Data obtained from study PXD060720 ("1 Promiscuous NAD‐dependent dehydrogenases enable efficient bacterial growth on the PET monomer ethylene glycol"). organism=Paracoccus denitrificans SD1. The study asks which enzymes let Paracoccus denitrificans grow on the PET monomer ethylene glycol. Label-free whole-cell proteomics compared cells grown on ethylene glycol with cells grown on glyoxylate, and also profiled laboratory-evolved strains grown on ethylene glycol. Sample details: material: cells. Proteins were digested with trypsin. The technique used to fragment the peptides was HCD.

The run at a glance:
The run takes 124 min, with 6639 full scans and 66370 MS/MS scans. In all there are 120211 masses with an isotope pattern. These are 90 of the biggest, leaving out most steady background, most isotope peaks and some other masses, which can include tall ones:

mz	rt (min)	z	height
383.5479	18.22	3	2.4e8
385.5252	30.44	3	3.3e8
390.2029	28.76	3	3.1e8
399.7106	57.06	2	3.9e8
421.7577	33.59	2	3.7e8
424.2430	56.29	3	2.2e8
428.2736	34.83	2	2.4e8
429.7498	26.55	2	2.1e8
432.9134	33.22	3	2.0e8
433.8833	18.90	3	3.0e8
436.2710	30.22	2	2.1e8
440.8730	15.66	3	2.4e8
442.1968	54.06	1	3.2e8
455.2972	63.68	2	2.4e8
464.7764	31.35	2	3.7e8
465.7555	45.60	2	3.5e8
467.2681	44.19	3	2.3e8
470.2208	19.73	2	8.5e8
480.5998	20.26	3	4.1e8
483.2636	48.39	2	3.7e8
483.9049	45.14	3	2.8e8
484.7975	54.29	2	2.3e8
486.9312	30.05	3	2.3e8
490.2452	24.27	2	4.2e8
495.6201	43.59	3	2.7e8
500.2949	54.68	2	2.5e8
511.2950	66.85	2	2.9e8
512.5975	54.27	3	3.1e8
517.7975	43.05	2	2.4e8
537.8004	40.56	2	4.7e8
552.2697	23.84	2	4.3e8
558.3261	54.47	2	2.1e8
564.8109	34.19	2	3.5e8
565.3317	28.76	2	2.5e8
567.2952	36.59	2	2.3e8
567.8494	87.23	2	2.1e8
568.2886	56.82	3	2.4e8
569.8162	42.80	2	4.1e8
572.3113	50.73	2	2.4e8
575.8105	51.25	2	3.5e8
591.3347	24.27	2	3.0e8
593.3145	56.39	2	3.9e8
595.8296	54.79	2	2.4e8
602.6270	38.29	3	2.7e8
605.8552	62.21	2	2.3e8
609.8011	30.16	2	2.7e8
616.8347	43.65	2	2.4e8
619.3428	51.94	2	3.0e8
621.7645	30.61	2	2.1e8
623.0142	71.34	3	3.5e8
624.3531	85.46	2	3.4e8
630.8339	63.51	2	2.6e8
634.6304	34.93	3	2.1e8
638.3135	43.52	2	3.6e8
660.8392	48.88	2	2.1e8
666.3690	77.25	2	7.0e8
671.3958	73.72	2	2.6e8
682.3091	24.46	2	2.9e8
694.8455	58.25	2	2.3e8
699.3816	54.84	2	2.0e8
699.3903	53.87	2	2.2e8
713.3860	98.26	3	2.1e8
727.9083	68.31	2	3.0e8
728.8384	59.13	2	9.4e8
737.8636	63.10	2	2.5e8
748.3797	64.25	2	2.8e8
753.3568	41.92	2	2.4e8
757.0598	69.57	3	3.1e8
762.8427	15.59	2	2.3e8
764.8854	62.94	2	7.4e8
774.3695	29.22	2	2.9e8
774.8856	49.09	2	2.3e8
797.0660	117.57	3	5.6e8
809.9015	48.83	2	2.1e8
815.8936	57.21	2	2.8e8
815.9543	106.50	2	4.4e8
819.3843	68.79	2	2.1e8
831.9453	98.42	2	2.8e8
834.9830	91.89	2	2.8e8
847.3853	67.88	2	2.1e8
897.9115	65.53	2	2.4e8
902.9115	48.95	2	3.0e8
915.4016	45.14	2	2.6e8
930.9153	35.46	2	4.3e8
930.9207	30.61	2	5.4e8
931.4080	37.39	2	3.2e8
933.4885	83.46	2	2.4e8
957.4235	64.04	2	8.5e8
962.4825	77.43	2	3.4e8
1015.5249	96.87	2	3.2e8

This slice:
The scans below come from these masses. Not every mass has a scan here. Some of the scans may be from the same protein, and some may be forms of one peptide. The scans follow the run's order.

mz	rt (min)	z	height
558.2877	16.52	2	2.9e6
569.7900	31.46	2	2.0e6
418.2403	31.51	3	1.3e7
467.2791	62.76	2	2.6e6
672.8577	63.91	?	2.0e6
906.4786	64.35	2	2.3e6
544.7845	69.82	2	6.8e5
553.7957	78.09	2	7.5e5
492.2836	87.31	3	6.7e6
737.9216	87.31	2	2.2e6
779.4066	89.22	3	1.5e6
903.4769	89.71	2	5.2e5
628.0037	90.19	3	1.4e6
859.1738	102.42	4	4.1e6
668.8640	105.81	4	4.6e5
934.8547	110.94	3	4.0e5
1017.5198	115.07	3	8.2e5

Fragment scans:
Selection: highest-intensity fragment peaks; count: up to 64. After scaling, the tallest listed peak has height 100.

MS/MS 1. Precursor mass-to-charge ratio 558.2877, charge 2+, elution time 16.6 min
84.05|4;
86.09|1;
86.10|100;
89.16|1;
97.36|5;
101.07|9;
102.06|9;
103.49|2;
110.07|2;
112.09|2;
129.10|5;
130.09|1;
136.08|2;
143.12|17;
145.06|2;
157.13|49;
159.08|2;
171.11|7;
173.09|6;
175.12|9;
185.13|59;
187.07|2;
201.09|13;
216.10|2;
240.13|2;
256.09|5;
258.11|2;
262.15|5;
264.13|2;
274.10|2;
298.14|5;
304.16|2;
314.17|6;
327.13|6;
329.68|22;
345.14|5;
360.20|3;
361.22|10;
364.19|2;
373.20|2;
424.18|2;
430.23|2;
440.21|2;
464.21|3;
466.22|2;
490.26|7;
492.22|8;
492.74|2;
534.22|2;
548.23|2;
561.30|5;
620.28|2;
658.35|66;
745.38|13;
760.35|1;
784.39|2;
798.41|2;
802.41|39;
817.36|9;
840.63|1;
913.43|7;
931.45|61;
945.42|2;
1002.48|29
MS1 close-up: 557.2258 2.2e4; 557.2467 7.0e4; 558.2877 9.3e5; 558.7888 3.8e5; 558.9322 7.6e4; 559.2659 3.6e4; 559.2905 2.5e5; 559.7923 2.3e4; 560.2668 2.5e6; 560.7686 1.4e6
What each peak is: Imm-L/I = 86.10; y6 = 658.35; y9 = 931.45; b2 = 185.13; a2 = 157.13; y8 = 802.41; y10 = 1002.48; y6++ = 329.68; int AE = 201.09; y7 = 745.38; y3 = 361.22; y1 = 175.12; Imm-E = 102.06; y9-H2O = 913.43; y4 = 490.26; int AE-CO = 173.09; b3 = 314.17; y2 = 262.15; int AEGS = 345.14; y5 = 561.30; int EGS-H2O = 256.09; int PAE = 298.14; Imm-E-H2O = 84.05; y7++ = 373.20; int AEG = 258.11; int EG = 187.07; y9++ = 466.22; y8-H2O = 784.39; int EGS = 274.10; y7-H2O++ = 364.19; int EG-CO = 159.08; Imm-R-NH3 = 112.09; int GS = 145.06; y10-H2O++ = 492.74; b5-H2O = 440.21
Shortlist:
#1 IAEGSPAEVSR (99%)

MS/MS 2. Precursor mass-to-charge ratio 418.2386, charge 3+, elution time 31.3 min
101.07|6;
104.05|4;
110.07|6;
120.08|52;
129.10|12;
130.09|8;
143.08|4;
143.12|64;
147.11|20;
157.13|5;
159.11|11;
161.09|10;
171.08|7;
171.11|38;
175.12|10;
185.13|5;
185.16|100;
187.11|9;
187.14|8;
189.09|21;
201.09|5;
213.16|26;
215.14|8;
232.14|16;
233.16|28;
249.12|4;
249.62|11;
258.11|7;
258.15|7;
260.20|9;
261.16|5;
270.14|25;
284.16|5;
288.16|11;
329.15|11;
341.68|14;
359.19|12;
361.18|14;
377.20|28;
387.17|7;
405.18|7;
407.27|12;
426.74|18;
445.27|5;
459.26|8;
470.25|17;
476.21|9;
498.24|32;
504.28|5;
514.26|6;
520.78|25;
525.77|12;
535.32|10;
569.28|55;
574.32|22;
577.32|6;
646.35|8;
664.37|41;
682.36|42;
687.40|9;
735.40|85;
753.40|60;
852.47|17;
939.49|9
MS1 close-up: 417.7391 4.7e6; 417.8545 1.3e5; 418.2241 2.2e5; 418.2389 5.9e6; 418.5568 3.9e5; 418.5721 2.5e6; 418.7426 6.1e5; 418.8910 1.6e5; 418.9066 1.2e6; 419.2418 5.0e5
What each peak is: a2 = 185.16; y7 = 753.40; y5 = 569.28; y6 = 682.36; y4 = 498.24; y7++ = 377.20; b2 = 213.16; y10++ = 520.78; int TSV-H2O = 270.14; int TS = 189.09; y8++ = 426.74; y9++ = 470.25; y8 = 852.47; y2 = 232.14; y3 = 361.18; y6++ = 341.68; int TSVA = 359.19; y4++ = 249.62; int SV-CO = 159.11; int TSV = 288.16; y1 = 175.12; int TS-CO = 161.09; int SV = 187.11; y9 = 939.49; int LT = 215.14; int LT-CO = 187.14; int SVA = 258.15; int TS-H2O = 171.08; Imm-H = 110.07; y11++ = 577.32; int AL-CO = 157.13; int AL = 185.13
Shortlist:
#1 VLTSVALAHEGR (99%)
Another precursor seems to contribute: VAEQFLK/2 at m/z 417.74, with y1 = 147.11; b2 = 171.11; y2 = 260.20; y3 = 407.27; y4 = 535.32; y5 = 664.37; y6 = 735.40

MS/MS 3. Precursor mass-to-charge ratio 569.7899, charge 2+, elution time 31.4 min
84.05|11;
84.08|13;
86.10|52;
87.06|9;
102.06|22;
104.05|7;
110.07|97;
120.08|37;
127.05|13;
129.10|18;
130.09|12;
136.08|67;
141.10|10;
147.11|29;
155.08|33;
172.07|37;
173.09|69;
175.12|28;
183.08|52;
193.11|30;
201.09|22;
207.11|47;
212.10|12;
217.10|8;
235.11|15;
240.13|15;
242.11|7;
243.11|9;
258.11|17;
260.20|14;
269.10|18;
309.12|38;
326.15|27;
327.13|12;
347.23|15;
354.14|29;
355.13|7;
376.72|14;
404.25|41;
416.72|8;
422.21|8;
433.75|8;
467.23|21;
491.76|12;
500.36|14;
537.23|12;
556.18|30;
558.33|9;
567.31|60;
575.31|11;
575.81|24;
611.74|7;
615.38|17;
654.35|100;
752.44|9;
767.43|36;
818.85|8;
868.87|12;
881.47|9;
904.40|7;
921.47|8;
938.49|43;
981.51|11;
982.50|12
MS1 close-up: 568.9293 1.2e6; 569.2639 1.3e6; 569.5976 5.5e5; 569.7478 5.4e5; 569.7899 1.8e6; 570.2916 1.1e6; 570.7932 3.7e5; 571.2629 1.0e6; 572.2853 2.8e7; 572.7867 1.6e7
What each peak is: y6 = 654.35; a2 = 173.09; Imm-Y = 136.08; y5 = 567.31; Imm-L/I = 86.10; b2-H2O = 183.08; y9 = 938.49; y4 = 404.25; int GN = 172.07; y7 = 767.43; b4-H2O = 354.14; y1 = 147.11; a1 = 102.06; b2 = 201.09; b5-H2O = 467.23; y1-H2O = 129.10; b3 = 258.11; y3 = 347.23; y2 = 260.20; Imm-K-NH3 = 84.08; y1-NH3 = 130.09; Imm-E-H2O = 84.05; y8 = 881.47; int AGN = 243.11; Imm-N = 87.06; y9-NH3 = 921.47; b4-NH3 = 355.13
Shortlist:
#1 EAGNLSYGSLK (99%)

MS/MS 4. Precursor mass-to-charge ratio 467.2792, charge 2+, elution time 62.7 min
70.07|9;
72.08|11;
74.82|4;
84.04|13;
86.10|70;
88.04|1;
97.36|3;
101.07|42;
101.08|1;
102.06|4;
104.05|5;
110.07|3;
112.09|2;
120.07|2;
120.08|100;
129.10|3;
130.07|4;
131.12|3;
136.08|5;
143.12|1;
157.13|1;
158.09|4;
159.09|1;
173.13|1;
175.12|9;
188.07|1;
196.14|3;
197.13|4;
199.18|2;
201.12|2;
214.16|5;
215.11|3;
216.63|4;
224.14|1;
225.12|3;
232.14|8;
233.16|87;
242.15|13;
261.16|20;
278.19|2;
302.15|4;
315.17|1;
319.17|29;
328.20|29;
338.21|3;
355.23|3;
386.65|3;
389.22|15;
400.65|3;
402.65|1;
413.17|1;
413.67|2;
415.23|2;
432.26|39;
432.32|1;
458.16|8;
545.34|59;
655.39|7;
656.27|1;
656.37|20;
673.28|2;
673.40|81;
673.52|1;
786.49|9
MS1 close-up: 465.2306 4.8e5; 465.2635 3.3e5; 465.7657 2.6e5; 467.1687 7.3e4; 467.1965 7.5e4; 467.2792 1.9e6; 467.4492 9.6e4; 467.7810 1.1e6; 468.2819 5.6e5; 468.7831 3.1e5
What each peak is: Imm-F = 120.08; a2 = 233.16; y6 = 673.40; Imm-L/I = 86.10; y5 = 545.34; Imm-Q = 101.07; y4 = 432.26; y3 = 319.17; y6-H2O++ = 328.20; b2 = 261.16; y6-NH3 = 656.37; b3 = 389.22; Imm-Q-NH3 = 84.04; int LQ = 242.15; y1 = 175.12; y7 = 786.49; y2 = 232.14; y6-H2O = 655.39; int LQ-CO = 214.16; y3-NH3 = 302.15; y1-NH3 = 158.09; y4++ = 216.63; int LQL = 355.23; y2-NH3 = 215.11; y4-NH3 = 415.23; int LS = 201.12; Imm-R-NH3 = 112.09; int LS-CO = 173.13
Shortlist:
#1 FLQLLSGR (99%)

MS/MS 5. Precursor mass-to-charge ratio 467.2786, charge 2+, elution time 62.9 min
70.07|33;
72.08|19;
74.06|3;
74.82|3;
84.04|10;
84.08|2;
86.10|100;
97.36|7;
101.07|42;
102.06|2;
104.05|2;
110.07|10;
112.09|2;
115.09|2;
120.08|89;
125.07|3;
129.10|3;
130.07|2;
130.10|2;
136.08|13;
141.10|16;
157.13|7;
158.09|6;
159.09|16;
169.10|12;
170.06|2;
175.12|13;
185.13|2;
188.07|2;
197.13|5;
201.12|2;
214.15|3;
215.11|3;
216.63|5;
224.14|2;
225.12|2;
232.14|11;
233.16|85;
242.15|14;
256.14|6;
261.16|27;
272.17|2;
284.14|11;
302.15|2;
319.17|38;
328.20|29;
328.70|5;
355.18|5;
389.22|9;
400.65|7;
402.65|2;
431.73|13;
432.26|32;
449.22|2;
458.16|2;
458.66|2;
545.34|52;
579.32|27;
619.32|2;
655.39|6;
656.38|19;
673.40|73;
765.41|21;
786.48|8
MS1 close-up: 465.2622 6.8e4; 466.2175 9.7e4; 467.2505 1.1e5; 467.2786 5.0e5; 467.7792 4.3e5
The same precursor as scan 4 and at about the same time. Recurring here: scan 4's y1, y2, y3, y4, y4++, y5, y6 and y7.
What each peak is: Imm-L/I = 86.10; Imm-F = 120.08; a2 = 233.16; y6 = 673.40; y5 = 545.34; Imm-Q = 101.07; y3 = 319.17; y4 = 432.26; y6-H2O++ = 328.20; b2 = 261.16; y6-NH3 = 656.38; int LQ = 242.15; y1 = 175.12; y2 = 232.14; Imm-Q-NH3 = 84.04; b3 = 389.22; y7 = 786.48; y1-NH3 = 158.09; y6-H2O = 655.39; y4++ = 216.63; int LQ-CO = 214.15; y2-NH3 = 215.11; y3-NH3 = 302.15; int LS = 201.12; Imm-R-NH3 = 112.09
Shortlist:
#1 FLQLLSGR (99%)

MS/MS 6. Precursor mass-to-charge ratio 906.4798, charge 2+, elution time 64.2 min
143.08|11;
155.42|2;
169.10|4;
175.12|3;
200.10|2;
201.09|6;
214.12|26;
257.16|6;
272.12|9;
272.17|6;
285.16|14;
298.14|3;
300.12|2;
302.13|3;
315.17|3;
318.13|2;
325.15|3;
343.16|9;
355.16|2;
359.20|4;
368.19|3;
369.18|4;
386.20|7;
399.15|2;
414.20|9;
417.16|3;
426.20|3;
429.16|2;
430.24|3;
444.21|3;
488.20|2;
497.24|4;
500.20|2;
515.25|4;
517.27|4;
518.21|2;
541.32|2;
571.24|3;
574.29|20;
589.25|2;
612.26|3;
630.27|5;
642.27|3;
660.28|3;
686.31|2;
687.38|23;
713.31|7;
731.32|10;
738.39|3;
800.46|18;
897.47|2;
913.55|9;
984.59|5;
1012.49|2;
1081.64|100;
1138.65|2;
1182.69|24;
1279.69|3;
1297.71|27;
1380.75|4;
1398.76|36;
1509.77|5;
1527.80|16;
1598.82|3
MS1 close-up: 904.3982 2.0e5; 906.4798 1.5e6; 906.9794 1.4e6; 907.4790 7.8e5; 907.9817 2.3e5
What each peak is: y11 = 1081.64; y14 = 1398.76; y13 = 1297.71; b3 = 214.12; y12 = 1182.69; y7 = 687.38; y6 = 574.29; y8 = 800.46; y15 = 1527.80; b4 = 285.16; b2 = 143.08; b8 = 731.32; int AAAE = 343.16; b5 = 414.20; y9 = 913.55; int AAE = 272.12; a5 = 386.20; b8-H2O = 713.31; y2 = 272.17; int AE = 201.09; a4 = 257.16; y10 = 984.59; b7 = 630.27; y3 = 359.20; y14-H2O = 1380.75; b6-H2O = 497.24; int PA = 169.10; b6 = 515.25; y5 = 517.27; y16 = 1598.82; b7-H2O = 612.26; y1 = 175.12; y4 = 430.24; int AETD = 417.16; y13-H2O = 1279.69; int AET = 302.13; y11++ = 541.32; precursor-H2O++ = 897.47; b11 = 1012.49; int TDT-H2O = 300.12; int TDT = 318.13
Shortlist:
#1 AAAAETDTPALILGSASPR (99%)

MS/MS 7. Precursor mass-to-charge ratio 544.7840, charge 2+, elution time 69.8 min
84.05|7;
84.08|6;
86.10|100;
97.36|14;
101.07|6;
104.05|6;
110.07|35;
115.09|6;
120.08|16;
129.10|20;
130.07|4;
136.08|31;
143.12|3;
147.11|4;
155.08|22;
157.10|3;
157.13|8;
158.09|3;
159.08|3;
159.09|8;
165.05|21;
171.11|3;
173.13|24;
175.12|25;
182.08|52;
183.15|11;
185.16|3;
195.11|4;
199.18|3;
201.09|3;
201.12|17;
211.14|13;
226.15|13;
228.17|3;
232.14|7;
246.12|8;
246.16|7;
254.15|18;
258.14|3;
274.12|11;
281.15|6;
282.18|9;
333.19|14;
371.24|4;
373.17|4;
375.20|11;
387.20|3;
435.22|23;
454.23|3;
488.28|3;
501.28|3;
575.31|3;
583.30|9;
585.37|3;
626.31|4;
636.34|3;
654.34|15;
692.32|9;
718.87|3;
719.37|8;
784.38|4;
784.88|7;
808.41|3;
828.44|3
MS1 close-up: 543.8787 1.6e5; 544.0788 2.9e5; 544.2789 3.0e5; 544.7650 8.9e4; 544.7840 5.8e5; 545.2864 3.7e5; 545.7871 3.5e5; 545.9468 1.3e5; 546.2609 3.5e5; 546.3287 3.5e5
What each peak is: Imm-L/I = 86.10; y1 = 182.08; Imm-Y = 136.08; a2 = 173.13; y4 = 435.22; int PG = 155.08; int GV-CO = 129.10; int PGV = 254.15; b2 = 201.12; b7 = 654.34; int PL = 211.14; int PL-CO = 183.15; int PLA = 282.18; b6 = 583.30; y2 = 281.15; b4 = 373.17; int LG-CO = 143.12; b9 = 808.41; int GV = 157.10; b3 = 258.14; int LG = 171.11; b7-H2O = 636.34
Shortlist:
#1 SLGDPLAPGVY (99%)

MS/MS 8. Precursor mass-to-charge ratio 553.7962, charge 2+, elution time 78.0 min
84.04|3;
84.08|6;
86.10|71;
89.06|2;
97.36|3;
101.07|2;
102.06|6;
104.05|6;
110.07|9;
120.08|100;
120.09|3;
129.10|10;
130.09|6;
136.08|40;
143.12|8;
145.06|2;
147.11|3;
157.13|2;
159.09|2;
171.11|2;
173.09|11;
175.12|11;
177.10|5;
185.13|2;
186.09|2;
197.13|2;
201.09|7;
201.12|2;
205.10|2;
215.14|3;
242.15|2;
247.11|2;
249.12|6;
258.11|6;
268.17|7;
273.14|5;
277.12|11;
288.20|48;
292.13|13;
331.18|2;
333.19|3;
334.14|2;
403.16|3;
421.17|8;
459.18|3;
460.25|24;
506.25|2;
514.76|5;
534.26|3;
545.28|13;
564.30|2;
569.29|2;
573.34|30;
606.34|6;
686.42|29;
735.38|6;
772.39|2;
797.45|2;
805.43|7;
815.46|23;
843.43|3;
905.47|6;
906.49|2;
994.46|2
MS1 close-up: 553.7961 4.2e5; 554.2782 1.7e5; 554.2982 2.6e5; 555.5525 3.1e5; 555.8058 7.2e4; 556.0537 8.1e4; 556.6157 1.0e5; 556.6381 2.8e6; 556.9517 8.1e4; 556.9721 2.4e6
What each peak is: Imm-F = 120.08; Imm-L/I = 86.10; y2 = 288.20; y5 = 573.34; y6 = 686.42; y4 = 460.25; y7 = 815.46; precursor-NH3++ = 545.28; b3 = 292.13; int FE = 277.12; y1 = 175.12; int LG-CO = 143.12; b4 = 421.17; Imm-E = 102.06; int FE-CO = 249.12; int GF-CO = 177.10; b5 = 534.26; Imm-E-H2O = 84.04; b4-H2O = 403.16; b2 = 145.06; y7-H2O = 797.45; int GFE = 334.14; int GF = 205.10; int LG = 171.11
Shortlist:
#1 SGFELLGDLR (99%)

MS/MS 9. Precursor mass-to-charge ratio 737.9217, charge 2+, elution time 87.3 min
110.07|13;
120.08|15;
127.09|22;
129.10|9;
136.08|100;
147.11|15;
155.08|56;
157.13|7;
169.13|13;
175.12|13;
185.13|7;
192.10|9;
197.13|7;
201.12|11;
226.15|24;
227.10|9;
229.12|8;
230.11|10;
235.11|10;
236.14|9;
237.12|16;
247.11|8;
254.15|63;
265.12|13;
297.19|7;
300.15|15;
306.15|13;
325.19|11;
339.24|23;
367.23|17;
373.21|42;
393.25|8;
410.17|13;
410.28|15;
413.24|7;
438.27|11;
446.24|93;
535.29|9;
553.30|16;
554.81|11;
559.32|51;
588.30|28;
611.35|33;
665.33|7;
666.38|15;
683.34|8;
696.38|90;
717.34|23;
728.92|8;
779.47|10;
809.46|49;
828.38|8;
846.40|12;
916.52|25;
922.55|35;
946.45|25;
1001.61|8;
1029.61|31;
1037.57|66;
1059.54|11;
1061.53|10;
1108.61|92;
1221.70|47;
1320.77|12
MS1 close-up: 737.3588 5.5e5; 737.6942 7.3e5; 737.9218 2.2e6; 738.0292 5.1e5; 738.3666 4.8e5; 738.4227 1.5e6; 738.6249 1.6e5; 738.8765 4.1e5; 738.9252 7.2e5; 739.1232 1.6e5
What each peak is: y4 = 446.24; y10 = 1108.61; y6 = 696.38; y9 = 1037.57; b3 = 254.15; b2 = 155.08; y5 = 559.32; y7 = 809.46; y11 = 1221.70; y8 = 922.55; y11++ = 611.35; b10 = 1029.61; b9 = 916.52; a3 = 226.15; a4 = 339.24; a2 = 127.09; b4 = 367.23; b6 = 553.30; int LAD = 300.15; b7 = 666.38; a5 = 410.28; Imm-H = 110.07; y1 = 175.12; int PV-CO = 169.13; y12 = 1320.77; y10++ = 554.81; b5 = 438.27; int DL-CO = 201.12; b8 = 779.47; b6-H2O = 535.29; b3-H2O = 236.14; a10 = 1001.61; int DL = 229.12; precursor-H2O++ = 728.92; int LADL = 413.24; int LA = 185.13; int LA-CO = 157.13; int PV = 197.13
Shortlist:
#1 GPVLADLLHLPSSR (99%)
Another precursor seems to contribute: YTYLAAYAYALTQEGGTPEK/3 at m/z 737.36, with y1 = 147.11; b2 = 265.12; y3 = 373.21; y6 = 588.30; b6 = 683.34; y7 = 717.34; b7 = 846.40; y9 = 946.45; y10 = 1059.54

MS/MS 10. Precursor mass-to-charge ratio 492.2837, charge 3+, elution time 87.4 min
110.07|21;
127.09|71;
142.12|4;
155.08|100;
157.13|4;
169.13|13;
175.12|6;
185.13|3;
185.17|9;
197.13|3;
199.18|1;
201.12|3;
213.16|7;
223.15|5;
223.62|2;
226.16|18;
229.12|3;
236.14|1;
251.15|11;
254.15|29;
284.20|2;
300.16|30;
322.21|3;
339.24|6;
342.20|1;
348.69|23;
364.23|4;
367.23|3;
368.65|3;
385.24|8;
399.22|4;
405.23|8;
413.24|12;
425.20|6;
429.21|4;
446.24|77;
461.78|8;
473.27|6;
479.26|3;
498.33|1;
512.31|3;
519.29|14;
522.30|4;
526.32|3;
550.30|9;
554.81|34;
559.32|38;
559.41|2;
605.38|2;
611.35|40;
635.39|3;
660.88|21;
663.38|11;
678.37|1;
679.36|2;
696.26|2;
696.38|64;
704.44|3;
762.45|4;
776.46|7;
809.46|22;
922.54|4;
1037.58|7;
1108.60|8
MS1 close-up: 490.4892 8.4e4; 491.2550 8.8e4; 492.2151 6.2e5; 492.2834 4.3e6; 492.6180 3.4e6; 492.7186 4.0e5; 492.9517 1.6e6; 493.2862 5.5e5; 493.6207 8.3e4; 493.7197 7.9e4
The same neutral mass as scan 9, in a different charge state and at about the same time. Recurring here: that scan's y5, y6, y7, y8, y9, y10, y10++ and y11++.
What each peak is: b2 = 155.08; y4 = 446.24; a2 = 127.09; y6 = 696.38; y11++ = 611.35; y5 = 559.32; y10++ = 554.81; int LAD = 300.16; b3 = 254.15; y6++ = 348.69; y7 = 809.46; Imm-H = 110.07; y12++ = 660.88; a3 = 226.16; y9++ = 519.29; int PV-CO = 169.13; int LADL = 413.24; int LH = 251.15; int VL-CO = 185.17; y8++ = 461.78; y7++ = 405.23; y10 = 1108.60; int VL = 213.16; y9 = 1037.58; a4 = 339.24; y1 = 175.12; y13+++ = 473.27; int LH-CO = 223.15; int LA-CO = 157.13; int LLH = 364.23; y8 = 922.54; int VLAD = 399.22; y4-NH3 = 429.21; int PV = 197.13; int LA = 185.13; int DLLH = 479.26; int DL-CO = 201.12; b4 = 367.23; int DL = 229.12; int VLA = 284.20; y6-NH3 = 679.36; y4++ = 223.62; y6-H2O = 678.37; int DLL = 342.20; b3-H2O = 236.14
Shortlist:
#1 GPVLADLLHLPSSR (99%)

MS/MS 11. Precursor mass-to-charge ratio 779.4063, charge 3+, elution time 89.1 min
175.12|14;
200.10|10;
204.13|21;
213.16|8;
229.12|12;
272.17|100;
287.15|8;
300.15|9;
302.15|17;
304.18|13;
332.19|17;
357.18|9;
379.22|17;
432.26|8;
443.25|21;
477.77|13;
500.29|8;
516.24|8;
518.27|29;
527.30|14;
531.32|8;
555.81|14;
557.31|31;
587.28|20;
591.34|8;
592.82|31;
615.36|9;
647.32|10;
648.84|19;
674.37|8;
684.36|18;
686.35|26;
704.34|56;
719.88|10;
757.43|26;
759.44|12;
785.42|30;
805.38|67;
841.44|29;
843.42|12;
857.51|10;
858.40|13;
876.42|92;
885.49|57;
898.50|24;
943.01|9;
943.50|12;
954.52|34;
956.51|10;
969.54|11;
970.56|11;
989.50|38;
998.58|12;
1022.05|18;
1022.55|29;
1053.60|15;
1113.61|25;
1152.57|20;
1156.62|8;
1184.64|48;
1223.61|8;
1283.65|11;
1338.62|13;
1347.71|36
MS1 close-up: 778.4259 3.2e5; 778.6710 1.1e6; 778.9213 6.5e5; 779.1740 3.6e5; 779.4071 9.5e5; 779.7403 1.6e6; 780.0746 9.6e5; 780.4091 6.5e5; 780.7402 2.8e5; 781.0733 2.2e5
What each peak is: y8 = 876.42; y7 = 805.38; b8 = 885.49; y6 = 704.34; b11 = 1184.64; y9 = 989.50; b12 = 1347.71; b11++ = 592.82; b10++ = 557.31; y4 = 518.27; b7 = 757.43; b10 = 1113.61; y2 = 204.13; b8++ = 443.25; y10 = 1152.57; y3 = 332.19; b7++ = 379.22; b2 = 304.18; y12 = 1338.62; b9 = 998.58; int ID = 229.12; int AQ = 200.10; y5 = 647.32; b5 = 615.36; int QID = 357.18; int IDA = 300.15; y11 = 1223.61; b2-NH3 = 287.15
Shortlist:
#1 FRPLTAAQIDAYLATGEWQGK (99%)

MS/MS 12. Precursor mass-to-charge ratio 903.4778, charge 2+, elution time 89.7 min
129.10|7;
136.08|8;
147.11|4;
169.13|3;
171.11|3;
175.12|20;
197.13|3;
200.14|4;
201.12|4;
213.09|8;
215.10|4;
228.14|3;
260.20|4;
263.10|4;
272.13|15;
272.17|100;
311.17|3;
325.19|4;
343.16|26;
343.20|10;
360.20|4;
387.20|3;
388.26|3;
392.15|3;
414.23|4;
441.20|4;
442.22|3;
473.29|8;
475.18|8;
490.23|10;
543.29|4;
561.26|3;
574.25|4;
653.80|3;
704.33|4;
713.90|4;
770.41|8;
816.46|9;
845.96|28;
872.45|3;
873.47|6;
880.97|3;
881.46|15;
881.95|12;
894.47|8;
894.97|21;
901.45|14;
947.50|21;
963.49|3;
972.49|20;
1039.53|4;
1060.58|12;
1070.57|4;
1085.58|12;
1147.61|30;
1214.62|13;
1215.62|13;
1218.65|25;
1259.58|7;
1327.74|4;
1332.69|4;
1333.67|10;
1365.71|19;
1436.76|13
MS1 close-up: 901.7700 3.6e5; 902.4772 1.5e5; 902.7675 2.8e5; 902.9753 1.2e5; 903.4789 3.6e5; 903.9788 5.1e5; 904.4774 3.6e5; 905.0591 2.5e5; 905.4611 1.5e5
What each peak is: y10 = 1147.61; y11 = 1218.65; y8 = 947.50; precursor-NH3++ = 894.97; b10-H2O = 972.49; y12 = 1365.71; y13 = 1436.76; y9 = 1060.58; y7 = 816.46; precursor-H2O++ = 894.47; y1-H2O = 129.10; y1 = 147.11; y2 = 260.20; int GVA = 228.14; y3 = 388.26
Shortlist:
#1 VNGVAFASIMSNNLQLK (99%)

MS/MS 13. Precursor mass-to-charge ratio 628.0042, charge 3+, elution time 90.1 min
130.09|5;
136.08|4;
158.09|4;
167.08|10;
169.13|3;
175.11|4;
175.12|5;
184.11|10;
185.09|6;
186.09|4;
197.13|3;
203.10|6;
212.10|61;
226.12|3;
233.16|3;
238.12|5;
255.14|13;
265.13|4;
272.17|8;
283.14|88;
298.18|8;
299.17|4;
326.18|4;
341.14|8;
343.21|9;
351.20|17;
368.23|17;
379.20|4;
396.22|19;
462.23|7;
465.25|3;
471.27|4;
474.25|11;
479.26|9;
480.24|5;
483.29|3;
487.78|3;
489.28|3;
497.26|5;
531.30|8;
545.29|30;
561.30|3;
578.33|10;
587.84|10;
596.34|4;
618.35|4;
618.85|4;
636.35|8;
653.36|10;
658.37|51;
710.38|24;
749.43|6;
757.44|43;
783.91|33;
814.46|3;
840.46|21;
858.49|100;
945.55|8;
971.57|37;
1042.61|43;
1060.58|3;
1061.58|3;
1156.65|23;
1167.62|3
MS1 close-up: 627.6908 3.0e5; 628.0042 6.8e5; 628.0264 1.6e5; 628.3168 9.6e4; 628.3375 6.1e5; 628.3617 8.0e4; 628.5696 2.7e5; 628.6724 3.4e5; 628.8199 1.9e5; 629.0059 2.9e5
What each peak is: y14++ = 783.91; y13++ = 710.38; y11-H2O = 1156.65; y15++ = 840.46; y11++ = 587.84; y12++ = 653.36; y10++ = 531.30; b3-H2O = 298.18; b2-H2O = 185.09; b2 = 203.10; y1 = 175.12; Imm-Y = 136.08; a2 = 175.11; y1-NH3 = 158.09; y10 = 1061.58; y9++ = 487.78
Shortlist:
#1 TTLFNMISGVYRPGLGR (99%)

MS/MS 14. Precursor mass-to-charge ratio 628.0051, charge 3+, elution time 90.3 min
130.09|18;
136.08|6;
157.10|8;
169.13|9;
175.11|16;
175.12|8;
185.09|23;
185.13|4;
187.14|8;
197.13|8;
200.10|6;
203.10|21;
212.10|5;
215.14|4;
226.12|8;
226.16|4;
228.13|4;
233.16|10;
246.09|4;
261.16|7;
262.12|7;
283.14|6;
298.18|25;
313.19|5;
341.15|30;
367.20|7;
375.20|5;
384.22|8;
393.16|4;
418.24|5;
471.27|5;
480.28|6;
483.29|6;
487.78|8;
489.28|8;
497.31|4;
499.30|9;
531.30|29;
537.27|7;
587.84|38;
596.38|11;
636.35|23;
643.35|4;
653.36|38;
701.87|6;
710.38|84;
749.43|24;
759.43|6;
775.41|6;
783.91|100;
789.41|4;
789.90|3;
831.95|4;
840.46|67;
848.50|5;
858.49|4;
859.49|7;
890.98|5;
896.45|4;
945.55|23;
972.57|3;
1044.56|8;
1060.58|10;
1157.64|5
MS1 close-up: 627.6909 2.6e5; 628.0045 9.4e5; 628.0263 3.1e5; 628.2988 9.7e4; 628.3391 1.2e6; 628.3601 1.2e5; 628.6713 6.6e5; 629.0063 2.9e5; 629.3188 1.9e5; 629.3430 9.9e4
Same precursor as scan 13 and at about the same time. Shared peaks include that scan's y1, y9++, y10++, y11++, y12++, y13++, y14++ and y15++.
What each peak is: y14++ = 783.91; y13++ = 710.38; y15++ = 840.46; y11++ = 587.84; y12++ = 653.36; y10++ = 531.30; b3-H2O = 298.18; b2-H2O = 185.09; b2 = 203.10; a2 = 175.11; int LF-CO = 233.16; y5 = 499.30; y10-NH3 = 1044.56; y9++ = 487.78; int GV = 157.10; int TL-CO = 187.14; int TL-H2O = 197.13; y1 = 175.12; int FN = 262.12; int LF = 261.16; y14-NH3++ = 775.41; Imm-Y = 136.08; y13-NH3++ = 701.87; y11-NH3 = 1157.64; y16++ = 890.98; int LFN = 375.20; int FNM = 393.16; int TL = 215.14; int GLG = 228.13; y15-NH3++ = 831.95; int NM = 246.09
Shortlist:
#1 TTLFNMISGVYRPGLGR (99%)

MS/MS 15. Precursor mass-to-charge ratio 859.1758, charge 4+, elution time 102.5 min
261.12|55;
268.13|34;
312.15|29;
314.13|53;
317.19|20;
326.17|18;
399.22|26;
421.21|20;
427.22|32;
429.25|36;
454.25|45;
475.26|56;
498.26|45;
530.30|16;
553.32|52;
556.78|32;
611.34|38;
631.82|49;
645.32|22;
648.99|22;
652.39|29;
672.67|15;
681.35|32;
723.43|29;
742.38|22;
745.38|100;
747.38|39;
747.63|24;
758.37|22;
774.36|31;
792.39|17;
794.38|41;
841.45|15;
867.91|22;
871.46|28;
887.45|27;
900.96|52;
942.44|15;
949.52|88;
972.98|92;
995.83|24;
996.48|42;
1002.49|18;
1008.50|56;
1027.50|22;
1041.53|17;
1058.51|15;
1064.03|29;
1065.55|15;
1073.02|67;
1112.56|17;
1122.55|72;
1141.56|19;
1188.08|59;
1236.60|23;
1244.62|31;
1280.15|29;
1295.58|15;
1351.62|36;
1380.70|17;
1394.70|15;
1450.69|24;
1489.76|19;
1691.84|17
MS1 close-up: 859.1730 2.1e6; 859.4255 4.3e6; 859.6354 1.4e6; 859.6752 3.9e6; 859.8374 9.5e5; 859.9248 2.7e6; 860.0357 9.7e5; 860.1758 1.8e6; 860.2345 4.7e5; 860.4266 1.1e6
What each peak is: none made
Shortlist: no confident match

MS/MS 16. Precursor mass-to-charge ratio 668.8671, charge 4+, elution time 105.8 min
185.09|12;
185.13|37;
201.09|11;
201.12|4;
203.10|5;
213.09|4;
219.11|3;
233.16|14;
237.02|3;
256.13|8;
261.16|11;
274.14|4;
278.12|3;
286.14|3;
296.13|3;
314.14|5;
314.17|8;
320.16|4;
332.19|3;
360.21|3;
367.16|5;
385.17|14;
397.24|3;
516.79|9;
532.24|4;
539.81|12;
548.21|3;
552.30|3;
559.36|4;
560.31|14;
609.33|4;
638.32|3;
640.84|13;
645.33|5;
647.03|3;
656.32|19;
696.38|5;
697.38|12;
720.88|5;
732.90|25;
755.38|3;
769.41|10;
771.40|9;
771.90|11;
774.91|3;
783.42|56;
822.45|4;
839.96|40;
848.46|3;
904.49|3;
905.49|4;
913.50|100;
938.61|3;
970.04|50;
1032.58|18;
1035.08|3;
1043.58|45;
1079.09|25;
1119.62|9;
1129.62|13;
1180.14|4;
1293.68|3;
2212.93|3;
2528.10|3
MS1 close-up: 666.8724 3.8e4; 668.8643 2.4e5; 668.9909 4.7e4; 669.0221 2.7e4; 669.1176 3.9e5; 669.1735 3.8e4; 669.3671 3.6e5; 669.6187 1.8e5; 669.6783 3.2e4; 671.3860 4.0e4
What each peak is: y16++ = 913.50; y14++ = 783.42; y17++ = 970.04; y18++ = 1043.58; y15++ = 839.96; b2 = 185.13; y19++ = 1079.09; y13++ = 732.90; y15+++ = 560.31; int FI-CO = 233.16; y20++ = 1129.62; y11++ = 640.84; y9++ = 539.81; int TT-H2O = 185.09; y12++ = 697.38; int AE = 201.09; int FI = 261.16; b3 = 314.17; int TTA-H2O = 256.13; int TT = 203.10; int TAF = 320.16; y16+++ = 609.33; int LS = 201.12; int TTA = 274.14; y21++ = 1180.14; y5 = 559.36; y8-NH3 = 905.49; y14-NH3++ = 774.91; y17+++ = 647.03; int AF = 219.11; y7++ = 397.24; int AFI = 332.19; y9+++ = 360.21
Shortlist:
#1 LAETTAFIFLTALSDREPHLTGLR (99%)

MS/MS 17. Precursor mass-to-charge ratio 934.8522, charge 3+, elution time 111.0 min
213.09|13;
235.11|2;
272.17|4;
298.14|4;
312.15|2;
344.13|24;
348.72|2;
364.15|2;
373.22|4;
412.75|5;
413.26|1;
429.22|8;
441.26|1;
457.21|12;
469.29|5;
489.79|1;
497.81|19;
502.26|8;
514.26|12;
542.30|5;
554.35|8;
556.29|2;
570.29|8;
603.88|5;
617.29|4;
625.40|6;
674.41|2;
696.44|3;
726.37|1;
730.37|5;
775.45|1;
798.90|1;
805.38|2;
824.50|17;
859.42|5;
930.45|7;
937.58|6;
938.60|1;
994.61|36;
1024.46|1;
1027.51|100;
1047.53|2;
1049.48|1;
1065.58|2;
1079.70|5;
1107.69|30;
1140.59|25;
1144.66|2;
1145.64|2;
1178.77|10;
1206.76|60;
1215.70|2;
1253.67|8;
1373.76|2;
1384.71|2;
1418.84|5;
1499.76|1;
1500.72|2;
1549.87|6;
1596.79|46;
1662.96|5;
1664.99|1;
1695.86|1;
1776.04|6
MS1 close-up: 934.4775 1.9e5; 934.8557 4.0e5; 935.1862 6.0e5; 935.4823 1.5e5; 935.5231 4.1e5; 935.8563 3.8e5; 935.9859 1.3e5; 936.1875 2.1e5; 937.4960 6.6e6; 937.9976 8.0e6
What each peak is: y9 = 1027.51; b11 = 1206.76; y14 = 1596.79; b9 = 994.61; b10 = 1107.69; y10 = 1140.59; int PDM = 344.13; b9++ = 497.81; b7 = 824.50; int PD = 213.09; y9++ = 514.26; y8-NH3++ = 457.21; a11 = 1178.77; int PDMIL = 570.29; y11 = 1253.67; y4 = 502.26; b10++ = 554.35; y8 = 930.45; b5 = 625.40; b16 = 1776.04; b14 = 1549.87; b8 = 937.58; y6 = 730.37; b13 = 1418.84; a10 = 1079.70; y7 = 859.42; b7++ = 412.75; b8++ = 469.29; b11++ = 603.88; b15 = 1662.96; y5 = 617.29; int PAE = 298.14; y2 = 272.17; y3 = 373.22; b6 = 696.44; y12 = 1384.71; int VPD = 312.15; b6++ = 348.72; y15 = 1695.86; y13 = 1499.76; y14++ = 798.90; b14++ = 775.45
Shortlist:
#1 RLELLAQIGIVPDMILPAEIDETPR (99%)

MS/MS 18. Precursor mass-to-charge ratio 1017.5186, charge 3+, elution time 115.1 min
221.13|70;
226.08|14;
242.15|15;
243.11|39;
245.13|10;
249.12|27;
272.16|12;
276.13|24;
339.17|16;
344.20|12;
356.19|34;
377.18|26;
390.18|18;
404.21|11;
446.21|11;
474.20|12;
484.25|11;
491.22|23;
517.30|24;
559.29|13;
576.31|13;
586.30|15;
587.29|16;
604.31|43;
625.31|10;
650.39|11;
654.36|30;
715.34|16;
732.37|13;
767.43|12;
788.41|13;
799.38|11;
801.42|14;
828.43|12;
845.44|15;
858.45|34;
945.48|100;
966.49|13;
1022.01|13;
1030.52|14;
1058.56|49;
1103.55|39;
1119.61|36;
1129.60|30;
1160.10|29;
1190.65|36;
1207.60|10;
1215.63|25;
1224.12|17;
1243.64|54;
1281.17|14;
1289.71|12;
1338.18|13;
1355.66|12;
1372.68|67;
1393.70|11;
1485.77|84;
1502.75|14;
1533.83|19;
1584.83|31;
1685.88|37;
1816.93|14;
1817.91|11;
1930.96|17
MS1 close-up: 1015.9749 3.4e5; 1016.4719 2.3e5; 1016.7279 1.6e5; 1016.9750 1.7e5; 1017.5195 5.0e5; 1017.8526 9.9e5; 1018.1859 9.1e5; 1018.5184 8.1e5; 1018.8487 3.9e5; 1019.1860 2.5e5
What each peak is: y8 = 945.48; y13 = 1485.77; a2 = 221.13; y12 = 1372.68; y11 = 1243.64; y9 = 1058.56; b5 = 604.31; y19++ = 1103.55; int QN = 243.11; y15 = 1685.88; int QNL = 356.19; y7 = 858.45; y14 = 1584.83; y10 = 1129.60; y5 = 654.36; y20++ = 1160.10; b2 = 249.12; b3 = 377.18; int FQ = 276.13; y4 = 517.30; b4 = 491.22; int FQN = 390.18; y21++ = 1224.12; y17 = 1930.96; b5-NH3 = 587.29; b6-NH3 = 715.34; b5-H2O = 586.30; int LQ = 242.15; y6 = 801.42; y16 = 1816.93; b6 = 732.37; a5 = 576.31; b4-NH3 = 474.20; y12-NH3 = 1355.66; b7-NH3 = 828.43; int AIS = 272.16; y3 = 404.21; int QNLQ = 484.25; int NMTV = 446.21
Shortlist:
#1 TFQNLQIFQNMTVLENAISGFHLQEK (99%)

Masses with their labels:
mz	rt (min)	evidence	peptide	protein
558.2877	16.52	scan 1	IAEGSPAEVSR	Amino acid/amide ABC transporter ATP-binding protein 1, HAAT family (A1BBG1)
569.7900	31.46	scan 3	EAGNLSYGSLK	Amino acid/amide ABC transporter ATP-binding protein 1, HAAT family (A1BBG1)
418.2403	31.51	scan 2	VLTSVALAHEGR	dTTP/UTP pyrophosphatase (A1B2Z4)
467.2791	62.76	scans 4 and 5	FLQLLSGR	dTTP/UTP pyrophosphatase (A1B2Z4)
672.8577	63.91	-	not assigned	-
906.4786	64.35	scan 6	AAAAETDTPALILGSASPR	dTTP/UTP pyrophosphatase (A1B2Z4)
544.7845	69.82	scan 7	SLGDPLAPGVY	Short-chain dehydrogenase/reductase SDR (A1B2V7)
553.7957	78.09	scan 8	SGFELLGDLR	Two component transcriptional regulator, LuxR family (A1BBA7)
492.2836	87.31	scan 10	GPVLADLLHLPSSR	Amino acid/amide ABC transporter ATP-binding protein 1, HAAT family (A1BBG1)
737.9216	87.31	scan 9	GPVLADLLHLPSSR	Amino acid/amide ABC transporter ATP-binding protein 1, HAAT family (A1BBG1)
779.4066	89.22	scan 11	FRPLTAAQIDAYLATGEWQGK	dTTP/UTP pyrophosphatase (A1B2Z4)
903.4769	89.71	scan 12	VNGVAFASIMSNNLQLK	Short-chain dehydrogenase/reductase SDR (A1B2V7)
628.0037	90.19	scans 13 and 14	TTLFNMISGVYRPGLGR	Amino acid/amide ABC transporter ATP-binding protein 1, HAAT family (A1BBG1)
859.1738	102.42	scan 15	not assigned	-
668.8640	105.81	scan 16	LAETTAFIFLTALSDREPHLTGLR	Two component transcriptional regulator, LuxR family (A1BBA7)
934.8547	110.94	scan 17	RLELLAQIGIVPDMILPAEIDETPR	dTTP/UTP pyrophosphatase (A1B2Z4)
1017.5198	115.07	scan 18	TFQNLQIFQNMTVLENAISGFHLQEK	Amino acid/amide ABC transporter ATP-binding protein 1, HAAT family (A1BBG1)

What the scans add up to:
- Scans 1, 3, 9, 10, 13, 14 and 18: 5 peptides of Amino acid/amide ABC transporter ATP-binding protein 1, HAAT family (Pden_4794, A1BBG1). These scans cover residues 43-59, 83-122, 148-158 and 230-240 of its 259 residues.
- Scans 2, 4, 5, 6, 11 and 17: 5 peptides of dTTP/UTP pyrophosphatase (Pden_1791, A1B2Z4). These scans cover residues 16-59, 113-120, 124-135 and 147-167 of its 213 residues.
- Scans 7 and 12: 2 peptides of Short-chain dehydrogenase/reductase SDR (Pden_1754, A1B2V7). These scans cover residues 190-206 and 259-269 of its 269 residues.
- Scans 8 and 16: 2 peptides of Two component transcriptional regulator, LuxR family (Pden_4740, A1BBA7). These scans cover residues 11-20 and 25-48 of its 160 residues.